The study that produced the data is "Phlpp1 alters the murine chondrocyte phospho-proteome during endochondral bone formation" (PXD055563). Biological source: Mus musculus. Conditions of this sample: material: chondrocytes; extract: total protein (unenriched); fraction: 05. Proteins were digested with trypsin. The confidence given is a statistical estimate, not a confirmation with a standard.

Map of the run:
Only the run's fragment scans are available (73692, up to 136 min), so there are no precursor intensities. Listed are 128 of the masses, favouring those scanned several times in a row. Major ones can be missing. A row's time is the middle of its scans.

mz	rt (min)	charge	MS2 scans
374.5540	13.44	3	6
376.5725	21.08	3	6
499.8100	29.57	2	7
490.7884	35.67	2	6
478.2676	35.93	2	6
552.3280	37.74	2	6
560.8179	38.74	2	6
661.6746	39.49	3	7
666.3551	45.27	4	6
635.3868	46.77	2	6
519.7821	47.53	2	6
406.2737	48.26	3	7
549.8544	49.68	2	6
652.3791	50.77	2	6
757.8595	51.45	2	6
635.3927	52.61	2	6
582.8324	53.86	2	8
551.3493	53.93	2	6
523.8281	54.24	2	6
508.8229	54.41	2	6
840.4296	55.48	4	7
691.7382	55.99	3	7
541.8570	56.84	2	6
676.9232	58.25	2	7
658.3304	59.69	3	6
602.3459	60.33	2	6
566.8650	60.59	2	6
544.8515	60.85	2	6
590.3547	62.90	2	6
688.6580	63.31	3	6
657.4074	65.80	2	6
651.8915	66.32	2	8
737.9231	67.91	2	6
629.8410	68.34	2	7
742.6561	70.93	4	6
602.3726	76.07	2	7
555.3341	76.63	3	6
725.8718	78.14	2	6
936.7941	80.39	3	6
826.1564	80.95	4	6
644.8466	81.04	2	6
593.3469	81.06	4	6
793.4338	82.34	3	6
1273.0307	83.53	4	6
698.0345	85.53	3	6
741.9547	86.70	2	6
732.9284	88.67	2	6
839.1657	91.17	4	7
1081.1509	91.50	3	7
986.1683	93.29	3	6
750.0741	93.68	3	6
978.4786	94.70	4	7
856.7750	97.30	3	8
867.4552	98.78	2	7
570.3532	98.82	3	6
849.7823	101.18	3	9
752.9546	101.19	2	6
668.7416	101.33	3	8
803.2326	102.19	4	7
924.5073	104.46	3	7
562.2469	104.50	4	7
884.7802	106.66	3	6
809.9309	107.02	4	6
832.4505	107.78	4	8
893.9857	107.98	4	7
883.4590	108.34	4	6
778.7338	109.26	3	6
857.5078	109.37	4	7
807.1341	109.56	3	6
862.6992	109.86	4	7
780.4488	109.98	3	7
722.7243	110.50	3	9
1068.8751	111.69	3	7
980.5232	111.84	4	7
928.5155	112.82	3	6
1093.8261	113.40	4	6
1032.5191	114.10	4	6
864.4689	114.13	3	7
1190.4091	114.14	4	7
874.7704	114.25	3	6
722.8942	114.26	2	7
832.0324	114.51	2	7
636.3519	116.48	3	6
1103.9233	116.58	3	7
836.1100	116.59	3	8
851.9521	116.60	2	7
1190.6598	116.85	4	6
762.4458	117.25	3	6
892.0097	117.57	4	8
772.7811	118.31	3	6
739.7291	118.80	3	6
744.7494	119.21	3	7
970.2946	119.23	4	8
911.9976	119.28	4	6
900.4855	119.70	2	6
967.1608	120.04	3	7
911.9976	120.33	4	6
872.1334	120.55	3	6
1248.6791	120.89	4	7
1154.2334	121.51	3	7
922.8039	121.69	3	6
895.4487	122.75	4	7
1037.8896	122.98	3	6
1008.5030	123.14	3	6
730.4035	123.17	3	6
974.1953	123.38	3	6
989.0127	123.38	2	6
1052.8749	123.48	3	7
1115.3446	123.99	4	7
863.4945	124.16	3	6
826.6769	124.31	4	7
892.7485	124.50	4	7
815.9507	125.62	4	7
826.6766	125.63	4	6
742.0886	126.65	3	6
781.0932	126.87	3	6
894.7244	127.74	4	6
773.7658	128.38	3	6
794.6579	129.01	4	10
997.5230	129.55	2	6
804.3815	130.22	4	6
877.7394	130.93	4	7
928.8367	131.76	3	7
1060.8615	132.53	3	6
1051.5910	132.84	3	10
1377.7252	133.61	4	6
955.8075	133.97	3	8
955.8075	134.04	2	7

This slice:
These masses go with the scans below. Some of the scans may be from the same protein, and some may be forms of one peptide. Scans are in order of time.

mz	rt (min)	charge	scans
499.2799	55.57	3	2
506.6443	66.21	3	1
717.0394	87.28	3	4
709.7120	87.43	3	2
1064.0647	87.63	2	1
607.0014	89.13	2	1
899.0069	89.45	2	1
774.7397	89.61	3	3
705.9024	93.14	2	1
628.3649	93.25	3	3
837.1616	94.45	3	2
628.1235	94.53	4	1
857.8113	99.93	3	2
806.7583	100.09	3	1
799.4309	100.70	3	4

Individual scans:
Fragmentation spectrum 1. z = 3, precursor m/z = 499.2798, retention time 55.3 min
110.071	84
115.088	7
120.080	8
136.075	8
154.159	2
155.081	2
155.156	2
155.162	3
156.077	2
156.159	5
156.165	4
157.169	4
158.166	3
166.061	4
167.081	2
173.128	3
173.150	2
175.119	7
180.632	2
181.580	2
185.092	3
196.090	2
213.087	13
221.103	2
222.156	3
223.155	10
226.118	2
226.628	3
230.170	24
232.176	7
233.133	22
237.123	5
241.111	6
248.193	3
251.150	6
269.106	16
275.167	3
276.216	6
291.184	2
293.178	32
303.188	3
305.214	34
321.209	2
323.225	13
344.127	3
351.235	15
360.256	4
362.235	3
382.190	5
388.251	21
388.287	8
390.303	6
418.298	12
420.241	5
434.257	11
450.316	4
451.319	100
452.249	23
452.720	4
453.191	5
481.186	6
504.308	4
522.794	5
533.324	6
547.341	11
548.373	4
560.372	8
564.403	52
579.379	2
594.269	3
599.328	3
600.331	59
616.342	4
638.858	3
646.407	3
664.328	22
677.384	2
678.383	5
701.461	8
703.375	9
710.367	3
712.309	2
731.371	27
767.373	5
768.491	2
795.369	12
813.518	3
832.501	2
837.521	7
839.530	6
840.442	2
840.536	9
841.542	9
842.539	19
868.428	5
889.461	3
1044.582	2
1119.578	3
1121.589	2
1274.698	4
Explained peaks:
* 110.071 = imm. H
* 305.214 = tag ion
* 344.127 = internal-PDM
* 351.235 = y3++
* 382.190 = internal-MHI
* 451.319 = y1
* 452.249 = b1
* 481.186 = internal-PDMH
* 522.794 = y6++
* 564.403 = y2
* 594.269 = internal-PDMHI
* 600.331 = b3-CH4SO
* 664.328 = b3
* 701.461 = y3
* 731.371 = b4-CH4SO
* 767.373 = a4
* 795.369 = b4
* 832.501 = y4
* 868.428 = b5-CH4SO
* 1044.582 = y6
Likeliest peptide: [TMTpro]-M[Oxidation]PDMHIK[TMTpro]
Confidence: 99%

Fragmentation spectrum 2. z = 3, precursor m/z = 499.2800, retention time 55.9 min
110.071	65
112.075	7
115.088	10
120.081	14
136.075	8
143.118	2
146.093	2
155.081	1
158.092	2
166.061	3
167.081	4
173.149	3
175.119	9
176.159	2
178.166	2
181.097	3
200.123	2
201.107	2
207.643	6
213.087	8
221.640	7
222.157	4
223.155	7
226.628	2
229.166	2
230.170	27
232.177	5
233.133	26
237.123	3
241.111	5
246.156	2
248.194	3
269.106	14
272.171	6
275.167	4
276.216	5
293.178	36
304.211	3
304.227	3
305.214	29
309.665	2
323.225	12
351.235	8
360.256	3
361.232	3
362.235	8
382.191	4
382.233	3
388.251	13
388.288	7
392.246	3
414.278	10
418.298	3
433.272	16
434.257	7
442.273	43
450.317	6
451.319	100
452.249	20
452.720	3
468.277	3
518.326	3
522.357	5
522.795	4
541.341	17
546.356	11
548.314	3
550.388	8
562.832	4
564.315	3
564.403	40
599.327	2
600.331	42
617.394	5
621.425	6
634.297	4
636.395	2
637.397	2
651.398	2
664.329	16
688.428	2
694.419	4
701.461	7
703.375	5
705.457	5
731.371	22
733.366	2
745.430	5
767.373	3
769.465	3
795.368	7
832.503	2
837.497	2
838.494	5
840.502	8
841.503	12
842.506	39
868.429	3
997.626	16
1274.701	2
The same precursor as scan 1. The peaks in common include that scan's b3, b4, y1, y2, y3, y3++, y4 and y6++.
Explained peaks:
* 110.071 = imm. H
* 305.214 = tag ion
* 351.235 = y3++
* 382.191 = internal-MHI
* 451.319 = y1
* 452.249 = b1
* 522.795 = y6++
* 564.403 = y2
* 600.331 = b3-CH4SO
* 664.329 = b3
* 701.461 = y3
* 731.371 = b4-CH4SO
* 767.373 = a4
* 795.368 = b4
* 832.503 = y4
* 868.429 = b5-CH4SO
Likeliest peptide: [TMTpro]-M[Oxidation]PDMHIK[TMTpro]
Confidence: 99%

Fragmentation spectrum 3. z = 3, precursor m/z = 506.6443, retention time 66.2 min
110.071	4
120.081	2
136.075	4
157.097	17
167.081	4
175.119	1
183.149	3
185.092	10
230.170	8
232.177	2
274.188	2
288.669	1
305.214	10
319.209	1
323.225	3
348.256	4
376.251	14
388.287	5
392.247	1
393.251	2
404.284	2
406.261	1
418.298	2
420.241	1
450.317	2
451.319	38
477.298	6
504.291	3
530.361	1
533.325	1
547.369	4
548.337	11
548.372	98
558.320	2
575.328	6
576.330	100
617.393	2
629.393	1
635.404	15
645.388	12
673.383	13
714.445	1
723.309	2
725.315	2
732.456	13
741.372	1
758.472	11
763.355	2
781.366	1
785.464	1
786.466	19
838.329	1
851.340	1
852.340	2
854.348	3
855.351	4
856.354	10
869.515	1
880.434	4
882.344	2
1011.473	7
Explained peaks:
* 157.097 = internal-PS-CO
* 167.081 = internal-PS-H2O
* 185.092 = internal-PS
* 305.214 = tag ion
* 348.256 = a1
* 376.251 = b1
* 451.319 = y1
* 477.298 = a2
* 530.361 = y2-H2O
* 548.337 = a3
* 548.372 = y2
* 558.320 = b3-H2O
* 576.330 = b3
* 617.393 = y3-H2O
* 635.404 = y3
* 645.388 = a4
* 673.383 = b4
* 714.445 = y4-H2O
* 732.456 = y4
* 758.472 = a5
* 786.466 = b5
Likeliest peptide: [TMTpro]-AEAPLPSPK[TMTpro]
Confidence: 99%

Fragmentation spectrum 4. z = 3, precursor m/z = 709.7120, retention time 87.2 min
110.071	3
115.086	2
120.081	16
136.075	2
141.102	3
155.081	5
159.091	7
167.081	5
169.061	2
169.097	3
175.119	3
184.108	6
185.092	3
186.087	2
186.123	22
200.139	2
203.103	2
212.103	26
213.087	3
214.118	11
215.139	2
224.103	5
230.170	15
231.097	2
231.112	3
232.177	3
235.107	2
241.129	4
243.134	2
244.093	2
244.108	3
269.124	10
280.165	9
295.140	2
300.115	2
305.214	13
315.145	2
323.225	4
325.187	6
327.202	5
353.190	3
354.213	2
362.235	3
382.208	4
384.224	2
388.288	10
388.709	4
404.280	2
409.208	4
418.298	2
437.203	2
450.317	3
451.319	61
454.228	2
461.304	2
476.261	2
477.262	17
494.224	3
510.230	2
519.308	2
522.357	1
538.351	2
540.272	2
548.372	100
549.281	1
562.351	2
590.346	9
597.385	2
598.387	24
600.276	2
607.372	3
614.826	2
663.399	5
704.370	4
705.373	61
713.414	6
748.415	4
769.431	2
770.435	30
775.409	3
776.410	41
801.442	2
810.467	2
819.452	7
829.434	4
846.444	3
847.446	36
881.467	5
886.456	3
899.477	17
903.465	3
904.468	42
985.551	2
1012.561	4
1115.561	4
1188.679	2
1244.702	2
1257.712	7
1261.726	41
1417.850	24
Explained peaks:
* 120.081 = imm. F
* 155.081 = internal-GP
* 184.108 = internal-PN-CO
* 212.103 = internal-PN
* 215.139 = internal-LE-CO
* 243.134 = internal-LE
* 269.124 = internal-GPN
* 305.214 = tag ion
* 325.187 = internal-PNL
* 362.235 = b1
* 382.208 = internal-GPNL
* 451.319 = y1
* 454.228 = internal-PNLE
* 477.262 = b2
* 562.351 = a3
* 590.346 = b3
* 598.387 = y2
* 705.373 = b4
* 713.414 = y3
* 748.415 = a5
* 770.435 = y4
* 776.410 = b5
* 819.452 = a6
* 829.434 = b6-H2O
* 847.446 = b6
* 881.467 = y5-H2O
* 886.456 = b7-H2O
* 899.477 = y5
* 904.468 = b7
* 1012.561 = y6
* 1115.561 = b9
Likeliest peptide: [TMTpro]-GDLDAAGPNLEGDFK[TMTpro]
Confidence: 99%

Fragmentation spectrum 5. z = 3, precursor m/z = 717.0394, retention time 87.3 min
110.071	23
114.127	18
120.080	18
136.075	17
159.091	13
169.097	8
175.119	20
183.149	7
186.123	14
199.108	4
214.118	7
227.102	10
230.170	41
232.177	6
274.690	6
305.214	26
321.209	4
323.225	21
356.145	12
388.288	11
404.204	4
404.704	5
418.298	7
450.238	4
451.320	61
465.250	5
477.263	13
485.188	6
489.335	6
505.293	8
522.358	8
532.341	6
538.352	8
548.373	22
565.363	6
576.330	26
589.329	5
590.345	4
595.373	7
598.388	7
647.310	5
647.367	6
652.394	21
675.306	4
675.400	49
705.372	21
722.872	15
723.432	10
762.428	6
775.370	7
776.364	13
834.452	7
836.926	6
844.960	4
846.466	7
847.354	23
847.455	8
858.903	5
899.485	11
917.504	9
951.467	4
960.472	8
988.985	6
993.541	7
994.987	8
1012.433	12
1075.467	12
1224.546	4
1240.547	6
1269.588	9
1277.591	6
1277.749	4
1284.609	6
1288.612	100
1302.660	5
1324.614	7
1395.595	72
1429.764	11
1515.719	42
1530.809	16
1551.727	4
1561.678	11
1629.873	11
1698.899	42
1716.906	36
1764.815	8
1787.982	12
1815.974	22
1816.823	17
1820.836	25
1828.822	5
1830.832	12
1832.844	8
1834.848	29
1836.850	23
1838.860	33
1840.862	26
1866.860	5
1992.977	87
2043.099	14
Explained peaks: none made
Likeliest peptide: no confident match

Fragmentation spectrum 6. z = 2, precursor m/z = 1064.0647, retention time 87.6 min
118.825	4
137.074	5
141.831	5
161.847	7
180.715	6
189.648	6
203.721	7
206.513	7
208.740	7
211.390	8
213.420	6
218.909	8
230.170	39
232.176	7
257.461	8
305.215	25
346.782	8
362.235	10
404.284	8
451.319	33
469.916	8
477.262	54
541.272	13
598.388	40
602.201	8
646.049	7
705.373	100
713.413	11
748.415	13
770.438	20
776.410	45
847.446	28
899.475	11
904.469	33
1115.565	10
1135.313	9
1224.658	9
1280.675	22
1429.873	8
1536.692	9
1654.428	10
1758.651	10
Same neutral mass as scan 4, at another charge and at about the same time. Shared peaks include that scan's b6, b7, b9, y1, y2, y3, y4 and y5.
Explained peaks:
* 305.215 = tag ion
* 362.235 = b1
* 451.319 = y1
* 477.262 = b2
* 598.388 = y2
* 705.373 = b4
* 713.413 = y3
* 748.415 = a5
* 770.438 = y4
* 776.410 = b5
* 847.446 = b6
* 899.475 = y5
* 904.469 = b7
* 1115.565 = b9
* 1280.675 = y9
Likeliest peptide: [TMTpro]-GDLDAAGPNLEGDFK[TMTpro]
Confidence: 99%

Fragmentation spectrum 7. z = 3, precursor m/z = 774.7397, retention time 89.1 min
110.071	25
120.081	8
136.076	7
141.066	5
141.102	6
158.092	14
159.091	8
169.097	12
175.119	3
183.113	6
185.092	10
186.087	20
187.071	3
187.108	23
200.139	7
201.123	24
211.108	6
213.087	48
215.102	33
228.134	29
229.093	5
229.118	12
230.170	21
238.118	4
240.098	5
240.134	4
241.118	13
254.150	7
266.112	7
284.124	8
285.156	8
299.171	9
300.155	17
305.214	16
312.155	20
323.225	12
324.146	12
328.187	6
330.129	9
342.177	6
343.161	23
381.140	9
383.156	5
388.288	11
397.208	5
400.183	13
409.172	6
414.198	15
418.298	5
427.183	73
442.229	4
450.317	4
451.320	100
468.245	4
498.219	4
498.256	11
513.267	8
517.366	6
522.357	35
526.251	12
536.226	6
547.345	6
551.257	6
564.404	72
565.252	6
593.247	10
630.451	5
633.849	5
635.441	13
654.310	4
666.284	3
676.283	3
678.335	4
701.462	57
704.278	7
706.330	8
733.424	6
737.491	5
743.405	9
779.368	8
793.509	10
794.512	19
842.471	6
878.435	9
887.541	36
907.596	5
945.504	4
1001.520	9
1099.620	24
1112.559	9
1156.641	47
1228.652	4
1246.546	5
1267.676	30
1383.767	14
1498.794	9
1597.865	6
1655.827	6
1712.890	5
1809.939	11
Explained peaks:
* 110.071 = imm. H
* 159.091 = imm. W
* 187.108 = a2
* 215.102 = b2
* 284.124 = internal-APD
* 285.156 = internal-VQG
* 299.171 = internal-INA
* 305.214 = tag ion
* 312.155 = internal-PDV
* 328.187 = b3
* 330.129 = internal-DVD
* 343.161 = internal-DIN
* 400.183 = internal-DVQG
* 414.198 = internal-DINA
* 427.183 = internal-PDVD
* 442.229 = b4
* 451.320 = y1
* 513.267 = b5
* 526.251 = internal-PDVDV
* 536.226 = internal-PDWH
* 564.404 = y2
* 633.849 = y8-H2O++
* 654.310 = internal-PDVDVQ
* 701.462 = y3
* 887.541 = y4
* 1099.620 = y6
* 1156.641 = y7
* 1267.676 = y8-NH3
* 1383.767 = y9
* 1498.794 = y10
* 1597.865 = y11
* 1712.890 = y12
* 1809.939 = y13
Likeliest peptide: VDINAPDVDVQGPDWHLK[TMTpro]
Confidence: 99%

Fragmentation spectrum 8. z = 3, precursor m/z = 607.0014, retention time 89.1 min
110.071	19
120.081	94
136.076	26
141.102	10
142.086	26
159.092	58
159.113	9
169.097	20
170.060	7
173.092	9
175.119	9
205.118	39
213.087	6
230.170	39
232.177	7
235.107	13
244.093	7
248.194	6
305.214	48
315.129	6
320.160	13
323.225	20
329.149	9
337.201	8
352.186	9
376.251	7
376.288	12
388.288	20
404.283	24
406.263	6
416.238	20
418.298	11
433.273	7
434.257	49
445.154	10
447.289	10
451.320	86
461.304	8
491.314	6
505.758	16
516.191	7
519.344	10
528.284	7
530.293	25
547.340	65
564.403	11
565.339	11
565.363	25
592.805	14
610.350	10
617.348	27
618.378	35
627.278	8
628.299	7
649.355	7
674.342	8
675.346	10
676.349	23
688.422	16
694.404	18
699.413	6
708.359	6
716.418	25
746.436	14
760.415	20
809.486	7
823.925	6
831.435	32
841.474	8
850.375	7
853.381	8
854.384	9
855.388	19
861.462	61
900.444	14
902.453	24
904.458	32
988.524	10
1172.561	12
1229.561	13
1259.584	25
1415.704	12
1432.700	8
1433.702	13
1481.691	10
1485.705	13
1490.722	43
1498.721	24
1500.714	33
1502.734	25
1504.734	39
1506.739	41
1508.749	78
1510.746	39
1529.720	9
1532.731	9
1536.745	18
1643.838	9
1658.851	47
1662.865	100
Explained peaks:
* 305.214 = tag ion
* 376.288 = a1
* 404.283 = b1
* 451.320 = y1
* 491.314 = b2
* 530.293 = y6++
* 564.403 = y2
* 708.359 = y10++
* 760.415 = b5
* 809.486 = y4
* 1415.704 = y10
Likeliest peptide: [TMTpro]-VSGPDLDMNLK[TMTpro] and a sodium ion in place of a proton (+21.982 Da), position not fixed by the fragments
Confidence: 40%
Next best: other (60%)

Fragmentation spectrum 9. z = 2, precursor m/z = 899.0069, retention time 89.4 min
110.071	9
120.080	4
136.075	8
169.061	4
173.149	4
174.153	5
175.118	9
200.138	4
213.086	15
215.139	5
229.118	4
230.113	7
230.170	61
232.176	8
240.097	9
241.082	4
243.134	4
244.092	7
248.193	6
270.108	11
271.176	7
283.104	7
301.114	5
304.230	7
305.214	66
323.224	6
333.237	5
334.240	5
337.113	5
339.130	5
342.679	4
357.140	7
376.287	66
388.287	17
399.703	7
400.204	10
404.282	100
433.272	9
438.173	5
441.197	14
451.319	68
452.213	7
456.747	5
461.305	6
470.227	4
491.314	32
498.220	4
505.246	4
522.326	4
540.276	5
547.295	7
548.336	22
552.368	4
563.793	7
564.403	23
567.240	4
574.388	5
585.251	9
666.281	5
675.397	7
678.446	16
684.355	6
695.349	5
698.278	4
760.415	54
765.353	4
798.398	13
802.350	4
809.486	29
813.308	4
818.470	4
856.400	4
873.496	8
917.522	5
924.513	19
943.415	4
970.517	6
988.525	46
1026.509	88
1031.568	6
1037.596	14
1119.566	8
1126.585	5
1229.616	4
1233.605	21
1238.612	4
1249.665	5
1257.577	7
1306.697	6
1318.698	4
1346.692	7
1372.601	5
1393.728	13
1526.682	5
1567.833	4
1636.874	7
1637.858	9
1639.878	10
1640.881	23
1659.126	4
Explained peaks:
* 213.086 = internal-PD
* 229.118 = internal-DL
* 270.108 = internal-GPD
* 305.214 = tag ion
* 357.140 = internal-SGPD
* 376.287 = a1
* 404.282 = b1
* 441.197 = internal-PDLD
* 451.319 = y1
* 491.314 = b2
* 548.336 = b3
* 564.403 = y2
* 678.446 = y3
* 760.415 = b5
* 809.486 = y4
* 873.496 = b6
* 924.513 = y5
* 970.517 = b7-H2O
* 988.525 = b7
* 1037.596 = y6
* 1119.566 = b8
* 1233.605 = b9
* 1249.665 = y8
* 1306.697 = y9
* 1318.698 = a10
* 1346.692 = b10
* 1393.728 = y10
Likeliest peptide: [TMTpro]-VSGPDLDMNLK[TMTpro]
Confidence: 99%

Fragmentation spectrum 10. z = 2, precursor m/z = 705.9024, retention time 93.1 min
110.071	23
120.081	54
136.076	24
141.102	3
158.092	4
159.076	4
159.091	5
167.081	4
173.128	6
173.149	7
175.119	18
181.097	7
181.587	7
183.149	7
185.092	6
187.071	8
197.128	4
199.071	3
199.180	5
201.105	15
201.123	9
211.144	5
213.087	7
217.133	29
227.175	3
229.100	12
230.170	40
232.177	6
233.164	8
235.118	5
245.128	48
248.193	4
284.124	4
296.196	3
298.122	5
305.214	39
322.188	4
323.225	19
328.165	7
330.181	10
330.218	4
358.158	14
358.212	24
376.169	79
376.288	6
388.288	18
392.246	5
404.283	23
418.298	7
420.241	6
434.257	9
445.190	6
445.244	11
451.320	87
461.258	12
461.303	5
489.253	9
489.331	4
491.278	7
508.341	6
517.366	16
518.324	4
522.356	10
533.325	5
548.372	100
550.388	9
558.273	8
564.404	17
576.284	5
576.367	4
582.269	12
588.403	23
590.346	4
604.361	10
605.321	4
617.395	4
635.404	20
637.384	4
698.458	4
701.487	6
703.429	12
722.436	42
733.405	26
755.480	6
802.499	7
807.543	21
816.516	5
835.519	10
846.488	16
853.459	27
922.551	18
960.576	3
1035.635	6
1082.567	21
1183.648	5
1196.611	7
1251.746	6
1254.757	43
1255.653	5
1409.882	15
Explained peaks:
* 120.081 = imm. F
* 201.105 = a2
* 229.100 = b2
* 305.214 = tag ion
* 358.158 = b3-H2O
* 358.212 = internal-PFL
* 376.169 = b3
* 445.244 = internal-PFLS
* 451.320 = y1
* 461.258 = a4
* 489.253 = b4
* 518.324 = y7++
* 548.372 = y2
* 558.273 = b5-H2O
* 576.284 = b5
* 617.395 = y3-H2O
* 635.404 = y3
* 722.436 = y4
* 835.519 = y5
* 922.551 = y6
* 1035.635 = y7
Likeliest peptide: MPFLSISSPK[TMTpro]
Confidence: 99%

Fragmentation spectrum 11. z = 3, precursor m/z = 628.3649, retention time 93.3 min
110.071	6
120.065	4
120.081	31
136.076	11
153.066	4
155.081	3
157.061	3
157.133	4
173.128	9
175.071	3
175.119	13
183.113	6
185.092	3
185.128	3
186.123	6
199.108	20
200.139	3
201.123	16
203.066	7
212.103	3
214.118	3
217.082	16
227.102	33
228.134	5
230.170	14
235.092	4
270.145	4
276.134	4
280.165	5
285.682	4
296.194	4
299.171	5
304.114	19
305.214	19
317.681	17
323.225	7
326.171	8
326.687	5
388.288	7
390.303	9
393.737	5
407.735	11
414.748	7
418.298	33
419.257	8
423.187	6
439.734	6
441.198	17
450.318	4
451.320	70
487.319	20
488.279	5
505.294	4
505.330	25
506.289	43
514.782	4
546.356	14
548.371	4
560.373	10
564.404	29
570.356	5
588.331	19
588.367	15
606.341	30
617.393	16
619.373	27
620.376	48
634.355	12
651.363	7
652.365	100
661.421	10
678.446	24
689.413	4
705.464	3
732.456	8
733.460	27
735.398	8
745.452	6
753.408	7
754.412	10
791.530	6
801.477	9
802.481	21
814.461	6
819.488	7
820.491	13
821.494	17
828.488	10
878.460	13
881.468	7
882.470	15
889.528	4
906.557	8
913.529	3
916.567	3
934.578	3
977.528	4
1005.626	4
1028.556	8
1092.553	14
Explained peaks:
* 305.214 = tag ion
* 326.171 = internal-PEV
* 390.303 = a1
* 418.298 = b1
* 441.198 = internal-PEVD
* 451.320 = y1
* 487.319 = b2-H2O
* 505.330 = b2
* 564.404 = y2
* 588.367 = b3-CH4SO
* 634.355 = b3-H2O
* 652.365 = b3
* 661.421 = y3-NH3
* 678.446 = y3
* 791.530 = y4
* 814.461 = b5-CH4SO
* 878.460 = b5
* 889.528 = y5-NH3
* 906.557 = y5
* 913.529 = b6-CH4SO
* 977.528 = b6
* 1005.626 = y6
* 1028.556 = b7-CH4SO
* 1092.553 = b7
Likeliest peptide: [TMTpro]-ISM[Oxidation]PEVDLNLK[TMTpro]
Confidence: 99%

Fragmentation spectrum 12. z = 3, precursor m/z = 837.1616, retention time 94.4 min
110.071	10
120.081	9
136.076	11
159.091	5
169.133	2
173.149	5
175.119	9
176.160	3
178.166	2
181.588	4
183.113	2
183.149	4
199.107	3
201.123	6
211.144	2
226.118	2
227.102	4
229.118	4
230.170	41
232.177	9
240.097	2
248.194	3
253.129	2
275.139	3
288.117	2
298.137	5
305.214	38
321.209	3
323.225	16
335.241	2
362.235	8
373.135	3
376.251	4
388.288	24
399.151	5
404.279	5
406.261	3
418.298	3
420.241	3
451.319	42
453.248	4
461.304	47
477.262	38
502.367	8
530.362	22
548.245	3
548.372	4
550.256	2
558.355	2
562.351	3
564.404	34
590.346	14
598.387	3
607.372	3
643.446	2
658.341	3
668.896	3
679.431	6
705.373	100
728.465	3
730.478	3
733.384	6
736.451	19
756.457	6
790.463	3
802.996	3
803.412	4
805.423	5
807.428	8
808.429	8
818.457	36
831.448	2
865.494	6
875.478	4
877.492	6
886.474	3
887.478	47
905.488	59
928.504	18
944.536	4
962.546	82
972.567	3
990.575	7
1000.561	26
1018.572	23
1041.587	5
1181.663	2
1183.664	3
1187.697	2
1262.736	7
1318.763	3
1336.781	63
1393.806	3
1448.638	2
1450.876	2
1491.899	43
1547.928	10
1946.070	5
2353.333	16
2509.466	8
Explained peaks:
* 183.113 = internal-IS-H2O
* 183.149 = internal-IP-CO
* 199.107 = internal-PE-CO
* 201.123 = internal-IS
* 211.144 = internal-IP
* 227.102 = internal-PE
* 229.118 = internal-DL
* 305.214 = tag ion
* 362.235 = b1
* 399.151 = internal-PEGD
* 451.319 = y1
* 477.262 = b2
* 502.367 = internal-PK[TMTpro]-CO
* 530.362 = internal-PK[TMTpro]
* 562.351 = a3
* 564.404 = y2
* 590.346 = b3
* 643.446 = internal-IPK[TMTpro]
* 679.431 = y3
* 705.373 = b4
* 730.478 = internal-SIPK[TMTpro]
* 736.451 = y4
* 756.457 = internal-PK[TMTpro]PE
* 790.463 = a5
* 802.996 = y9++
* 818.457 = b5
* 865.494 = y5
* 877.492 = a6
* 887.478 = b6-H2O
* 905.488 = b6
* 928.504 = internal-PK[TMTpro]PEGD
* 944.536 = y6-H2O
* 962.546 = y6
* 990.575 = a7
* 1000.561 = b7-H2O
* 1018.572 = b7
* 1491.899 = y8
* 1547.928 = b9
* 1946.070 = b13
* 2509.466 = p
Likeliest peptide: [TMTpro]-GDLDISIPK[TMTpro]PEGDLK[TMTpro]
Confidence: 99%

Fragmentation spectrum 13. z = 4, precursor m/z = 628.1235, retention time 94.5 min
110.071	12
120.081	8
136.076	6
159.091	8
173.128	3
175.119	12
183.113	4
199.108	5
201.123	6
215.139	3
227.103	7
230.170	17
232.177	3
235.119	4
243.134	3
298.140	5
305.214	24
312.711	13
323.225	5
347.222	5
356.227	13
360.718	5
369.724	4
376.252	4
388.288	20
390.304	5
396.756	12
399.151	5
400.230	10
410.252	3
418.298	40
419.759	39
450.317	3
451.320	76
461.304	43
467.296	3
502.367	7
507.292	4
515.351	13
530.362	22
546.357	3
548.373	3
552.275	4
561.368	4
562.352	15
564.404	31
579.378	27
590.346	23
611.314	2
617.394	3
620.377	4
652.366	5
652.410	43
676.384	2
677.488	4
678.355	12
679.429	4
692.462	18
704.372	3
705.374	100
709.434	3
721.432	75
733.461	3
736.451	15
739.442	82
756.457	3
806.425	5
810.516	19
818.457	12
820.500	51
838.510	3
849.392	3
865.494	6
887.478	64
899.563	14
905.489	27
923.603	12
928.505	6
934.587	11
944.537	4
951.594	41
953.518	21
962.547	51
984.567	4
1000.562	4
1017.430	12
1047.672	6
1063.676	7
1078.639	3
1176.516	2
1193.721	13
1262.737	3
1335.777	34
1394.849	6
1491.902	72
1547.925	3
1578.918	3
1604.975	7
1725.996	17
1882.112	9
Same neutral mass as scan 12, at another charge and at about the same time. Recurring here: that scan's b9, y1, y2, y3, y4, y5, y6 and y8.
Explained peaks:
* 305.214 = tag ion
* 399.151 = internal-PEGD
* 451.320 = y1
* 562.352 = a3
* 564.404 = y2
* 590.346 = b3
* 679.429 = y3
* 705.374 = b4
* 736.451 = y4
* 756.457 = internal-PK[TMTpro]PE
* 818.457 = b5
* 865.494 = y5
* 887.478 = b6-H2O
* 905.489 = b6
* 928.505 = internal-PK[TMTpro]PEGD
* 944.537 = y6-H2O
* 962.547 = y6
* 1000.562 = b7-H2O
* 1394.849 = y7
* 1491.902 = y8
* 1547.925 = b9
* 1604.975 = y9
Likeliest peptide: [TMTpro]-GDLDISIPK[TMTpro]PEGDLK[TMTpro]
Confidence: 99%
Looks chimeric with: [TMTpro]-LPHSVLLEIQK[TMTpro] (3+), giving b2 515.351, y2 579.378, b3 652.410, y3 692.462, b4 739.442, b5 838.510, y5 934.587, b6 951.594, y6 1047.672, b8 1193.721

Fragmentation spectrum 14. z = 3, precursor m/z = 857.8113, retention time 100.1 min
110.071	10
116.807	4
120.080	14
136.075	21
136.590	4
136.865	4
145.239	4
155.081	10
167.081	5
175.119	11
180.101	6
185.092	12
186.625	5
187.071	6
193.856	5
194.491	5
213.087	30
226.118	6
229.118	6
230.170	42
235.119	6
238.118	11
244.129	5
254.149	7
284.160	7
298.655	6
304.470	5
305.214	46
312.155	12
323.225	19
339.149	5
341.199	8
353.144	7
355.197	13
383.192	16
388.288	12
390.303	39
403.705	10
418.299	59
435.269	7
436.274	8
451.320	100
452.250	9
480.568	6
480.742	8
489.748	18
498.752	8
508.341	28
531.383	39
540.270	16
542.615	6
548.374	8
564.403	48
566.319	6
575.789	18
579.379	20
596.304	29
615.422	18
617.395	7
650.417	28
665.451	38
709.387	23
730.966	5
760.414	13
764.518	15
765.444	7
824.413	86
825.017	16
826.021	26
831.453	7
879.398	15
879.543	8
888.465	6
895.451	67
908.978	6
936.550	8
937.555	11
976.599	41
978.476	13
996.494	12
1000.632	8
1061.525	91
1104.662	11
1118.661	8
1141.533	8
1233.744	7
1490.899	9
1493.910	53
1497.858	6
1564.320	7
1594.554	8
Explained peaks:
* 226.118 = internal-GAP
* 244.129 = internal-SVG
* 305.214 = tag ion
* 312.155 = internal-PDV
* 383.192 = internal-APDV
* 451.320 = y1
* 452.250 = b1
* 564.403 = y2
* 596.304 = b3
* 665.451 = y3
* 709.387 = b4
* 760.414 = b5-CH4SO
* 764.518 = y4
* 824.413 = b5
* 831.453 = b6-CH4SO
* 879.543 = y5
* 895.451 = b6
* 976.599 = y6
* 996.494 = b7
* 1104.662 = y8
Likeliest peptide: [TMTpro]-M[Oxidation]SGIDATTALSVGAPDVTLK[TMTpro]
Confidence: 99%

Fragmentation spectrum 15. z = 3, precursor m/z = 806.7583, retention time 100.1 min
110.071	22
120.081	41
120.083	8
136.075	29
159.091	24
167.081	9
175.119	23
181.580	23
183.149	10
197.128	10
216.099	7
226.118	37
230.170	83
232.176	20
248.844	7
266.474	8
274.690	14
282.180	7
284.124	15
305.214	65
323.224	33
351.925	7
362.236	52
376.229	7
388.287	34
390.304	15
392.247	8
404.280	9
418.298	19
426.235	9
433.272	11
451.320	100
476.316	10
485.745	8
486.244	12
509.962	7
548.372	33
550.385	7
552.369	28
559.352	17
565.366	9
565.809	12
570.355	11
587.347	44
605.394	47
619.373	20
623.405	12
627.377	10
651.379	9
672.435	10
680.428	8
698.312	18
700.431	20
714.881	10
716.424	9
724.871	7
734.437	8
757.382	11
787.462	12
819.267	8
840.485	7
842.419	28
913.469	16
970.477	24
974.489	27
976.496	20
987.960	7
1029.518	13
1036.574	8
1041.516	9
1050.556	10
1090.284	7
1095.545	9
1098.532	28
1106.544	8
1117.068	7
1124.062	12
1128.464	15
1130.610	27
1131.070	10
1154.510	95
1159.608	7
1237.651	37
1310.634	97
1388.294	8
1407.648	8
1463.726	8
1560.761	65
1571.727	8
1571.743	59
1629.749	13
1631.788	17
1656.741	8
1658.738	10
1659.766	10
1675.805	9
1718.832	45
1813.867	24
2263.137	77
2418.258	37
Explained peaks:
* 120.081 = imm. F
* 274.690 = y2++
* 284.124 = internal-EGP
* 305.214 = tag ion
* 362.236 = b1
* 426.235 = internal-PQIS
* 451.320 = y1
* 548.372 = y2
* 559.352 = a3
* 587.347 = b3
* 605.394 = y3
* 672.435 = a4
* 700.431 = b4
* 716.424 = y4-H2O
* 734.437 = y4
* 787.462 = b5
* 840.485 = b6-H2O
* 1310.634 = b10
* 1560.761 = y11
* 1571.743 = b12
* 1631.788 = y12
* 1718.832 = y13
* 1813.867 = b14
* 2418.258 = p
Likeliest peptide: [TMTpro]-GPQISAPSMDFNLEGPK[TMTpro] with a sodium ion in place of a proton (+21.982 Da); the site is not settled
Confidence: 90%

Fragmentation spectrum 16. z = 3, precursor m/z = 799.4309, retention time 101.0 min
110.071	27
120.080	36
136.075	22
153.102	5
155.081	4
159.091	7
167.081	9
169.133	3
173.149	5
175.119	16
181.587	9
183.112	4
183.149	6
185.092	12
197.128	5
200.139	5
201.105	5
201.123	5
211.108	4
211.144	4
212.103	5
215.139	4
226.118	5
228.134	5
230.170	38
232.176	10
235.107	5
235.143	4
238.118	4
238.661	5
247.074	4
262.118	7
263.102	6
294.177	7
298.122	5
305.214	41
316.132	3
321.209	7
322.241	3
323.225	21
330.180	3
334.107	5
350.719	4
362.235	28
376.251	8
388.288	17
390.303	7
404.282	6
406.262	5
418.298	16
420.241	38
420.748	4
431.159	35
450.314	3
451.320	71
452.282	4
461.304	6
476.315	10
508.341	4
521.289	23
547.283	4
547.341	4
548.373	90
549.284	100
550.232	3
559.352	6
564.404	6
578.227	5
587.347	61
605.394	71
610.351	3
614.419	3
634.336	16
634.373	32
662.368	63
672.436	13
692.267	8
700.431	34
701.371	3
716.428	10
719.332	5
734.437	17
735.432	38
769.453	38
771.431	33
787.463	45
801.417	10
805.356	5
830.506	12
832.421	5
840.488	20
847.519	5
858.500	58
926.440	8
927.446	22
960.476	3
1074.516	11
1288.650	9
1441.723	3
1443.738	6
Relative to scan 15, this peptide measures about 21.98 Da lighter. Recurring here: scan 15's b1, b3, b4, b5, y1, y2, y3 and y4. Shifted by that mass: that scan's b10 to 1288.650.
Explained peaks:
* 120.080 = imm. F
* 298.122 = internal-PSM-H2O
* 305.214 = tag ion
* 316.132 = internal-PSM
* 334.107 = internal-SMD
* 362.235 = b1
* 431.159 = internal-PSMD
* 451.320 = y1
* 548.373 = y2
* 559.352 = a3
* 578.227 = internal-PSMDF
* 587.347 = b3
* 605.394 = y3
* 672.436 = a4
* 692.267 = internal-PSMDFN
* 700.431 = b4
* 716.428 = y4-H2O
* 734.437 = y4
* 769.453 = b5-H2O
* 787.463 = b5
* 830.506 = a6
* 840.488 = b6-H2O
* 847.519 = y5
* 858.500 = b6
* 1288.650 = b10
* 1441.723 = y10
Likeliest peptide: [TMTpro]-GPQISAPSMDFNLEGPK[TMTpro]
Confidence: 99%

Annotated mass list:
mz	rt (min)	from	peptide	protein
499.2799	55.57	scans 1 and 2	[TMTpro]-M[Oxidation]PDMHIK[TMTpro]	Ahnak
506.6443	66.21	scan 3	[TMTpro]-AEAPLPSPK[TMTpro]	Ahnak
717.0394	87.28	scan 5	unknown	-
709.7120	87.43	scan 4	[TMTpro]-GDLDAAGPNLEGDFK[TMTpro]	Ahnak
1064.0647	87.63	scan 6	[TMTpro]-GDLDAAGPNLEGDFK[TMTpro]	Ahnak
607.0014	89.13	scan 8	[TMTpro]-VSGPDLDMNLK[TMTpro], carrying a sodium ion in place of a proton (+21.982 Da) at an undetermined site (only a guess)	Ahnak, if the peptide is right
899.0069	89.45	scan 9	[TMTpro]-VSGPDLDMNLK[TMTpro]	Ahnak
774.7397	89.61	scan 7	VDINAPDVDVQGPDWHLK[TMTpro]	Ahnak
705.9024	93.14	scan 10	MPFLSISSPK[TMTpro]	Ahnak
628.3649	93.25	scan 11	[TMTpro]-ISM[Oxidation]PEVDLNLK[TMTpro]	Ahnak
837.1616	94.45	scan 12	[TMTpro]-GDLDISIPK[TMTpro]PEGDLK[TMTpro]	Ahnak
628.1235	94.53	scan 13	[TMTpro]-GDLDISIPK[TMTpro]PEGDLK[TMTpro]	Ahnak
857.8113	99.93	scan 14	[TMTpro]-M[Oxidation]SGIDATTALSVGAPDVTLK[TMTpro]	Ahnak
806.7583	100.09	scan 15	[TMTpro]-GPQISAPSMDFNLEGPK[TMTpro] + a sodium ion in place of a proton (+21.982 Da) (site open)	Ahnak
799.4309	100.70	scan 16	[TMTpro]-GPQISAPSMDFNLEGPK[TMTpro]	Ahnak

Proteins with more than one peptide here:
- Scans 1, 2, 3, 4, 6, 7, 9, 10, 11, 12, 13, 14, 15 and 16: 10 peptides of AHNAK nucleoprotein (Ahnak, E9Q616). These scans cover residues 2478-2495, 3133-3142, 3159-3173, 4227-4233, 4313-4327, 4371-4381, 4884-4892, 5077-5087, 5127-5146 and 5224-5240 of its 5656 residues. Scan 8 may belong here too.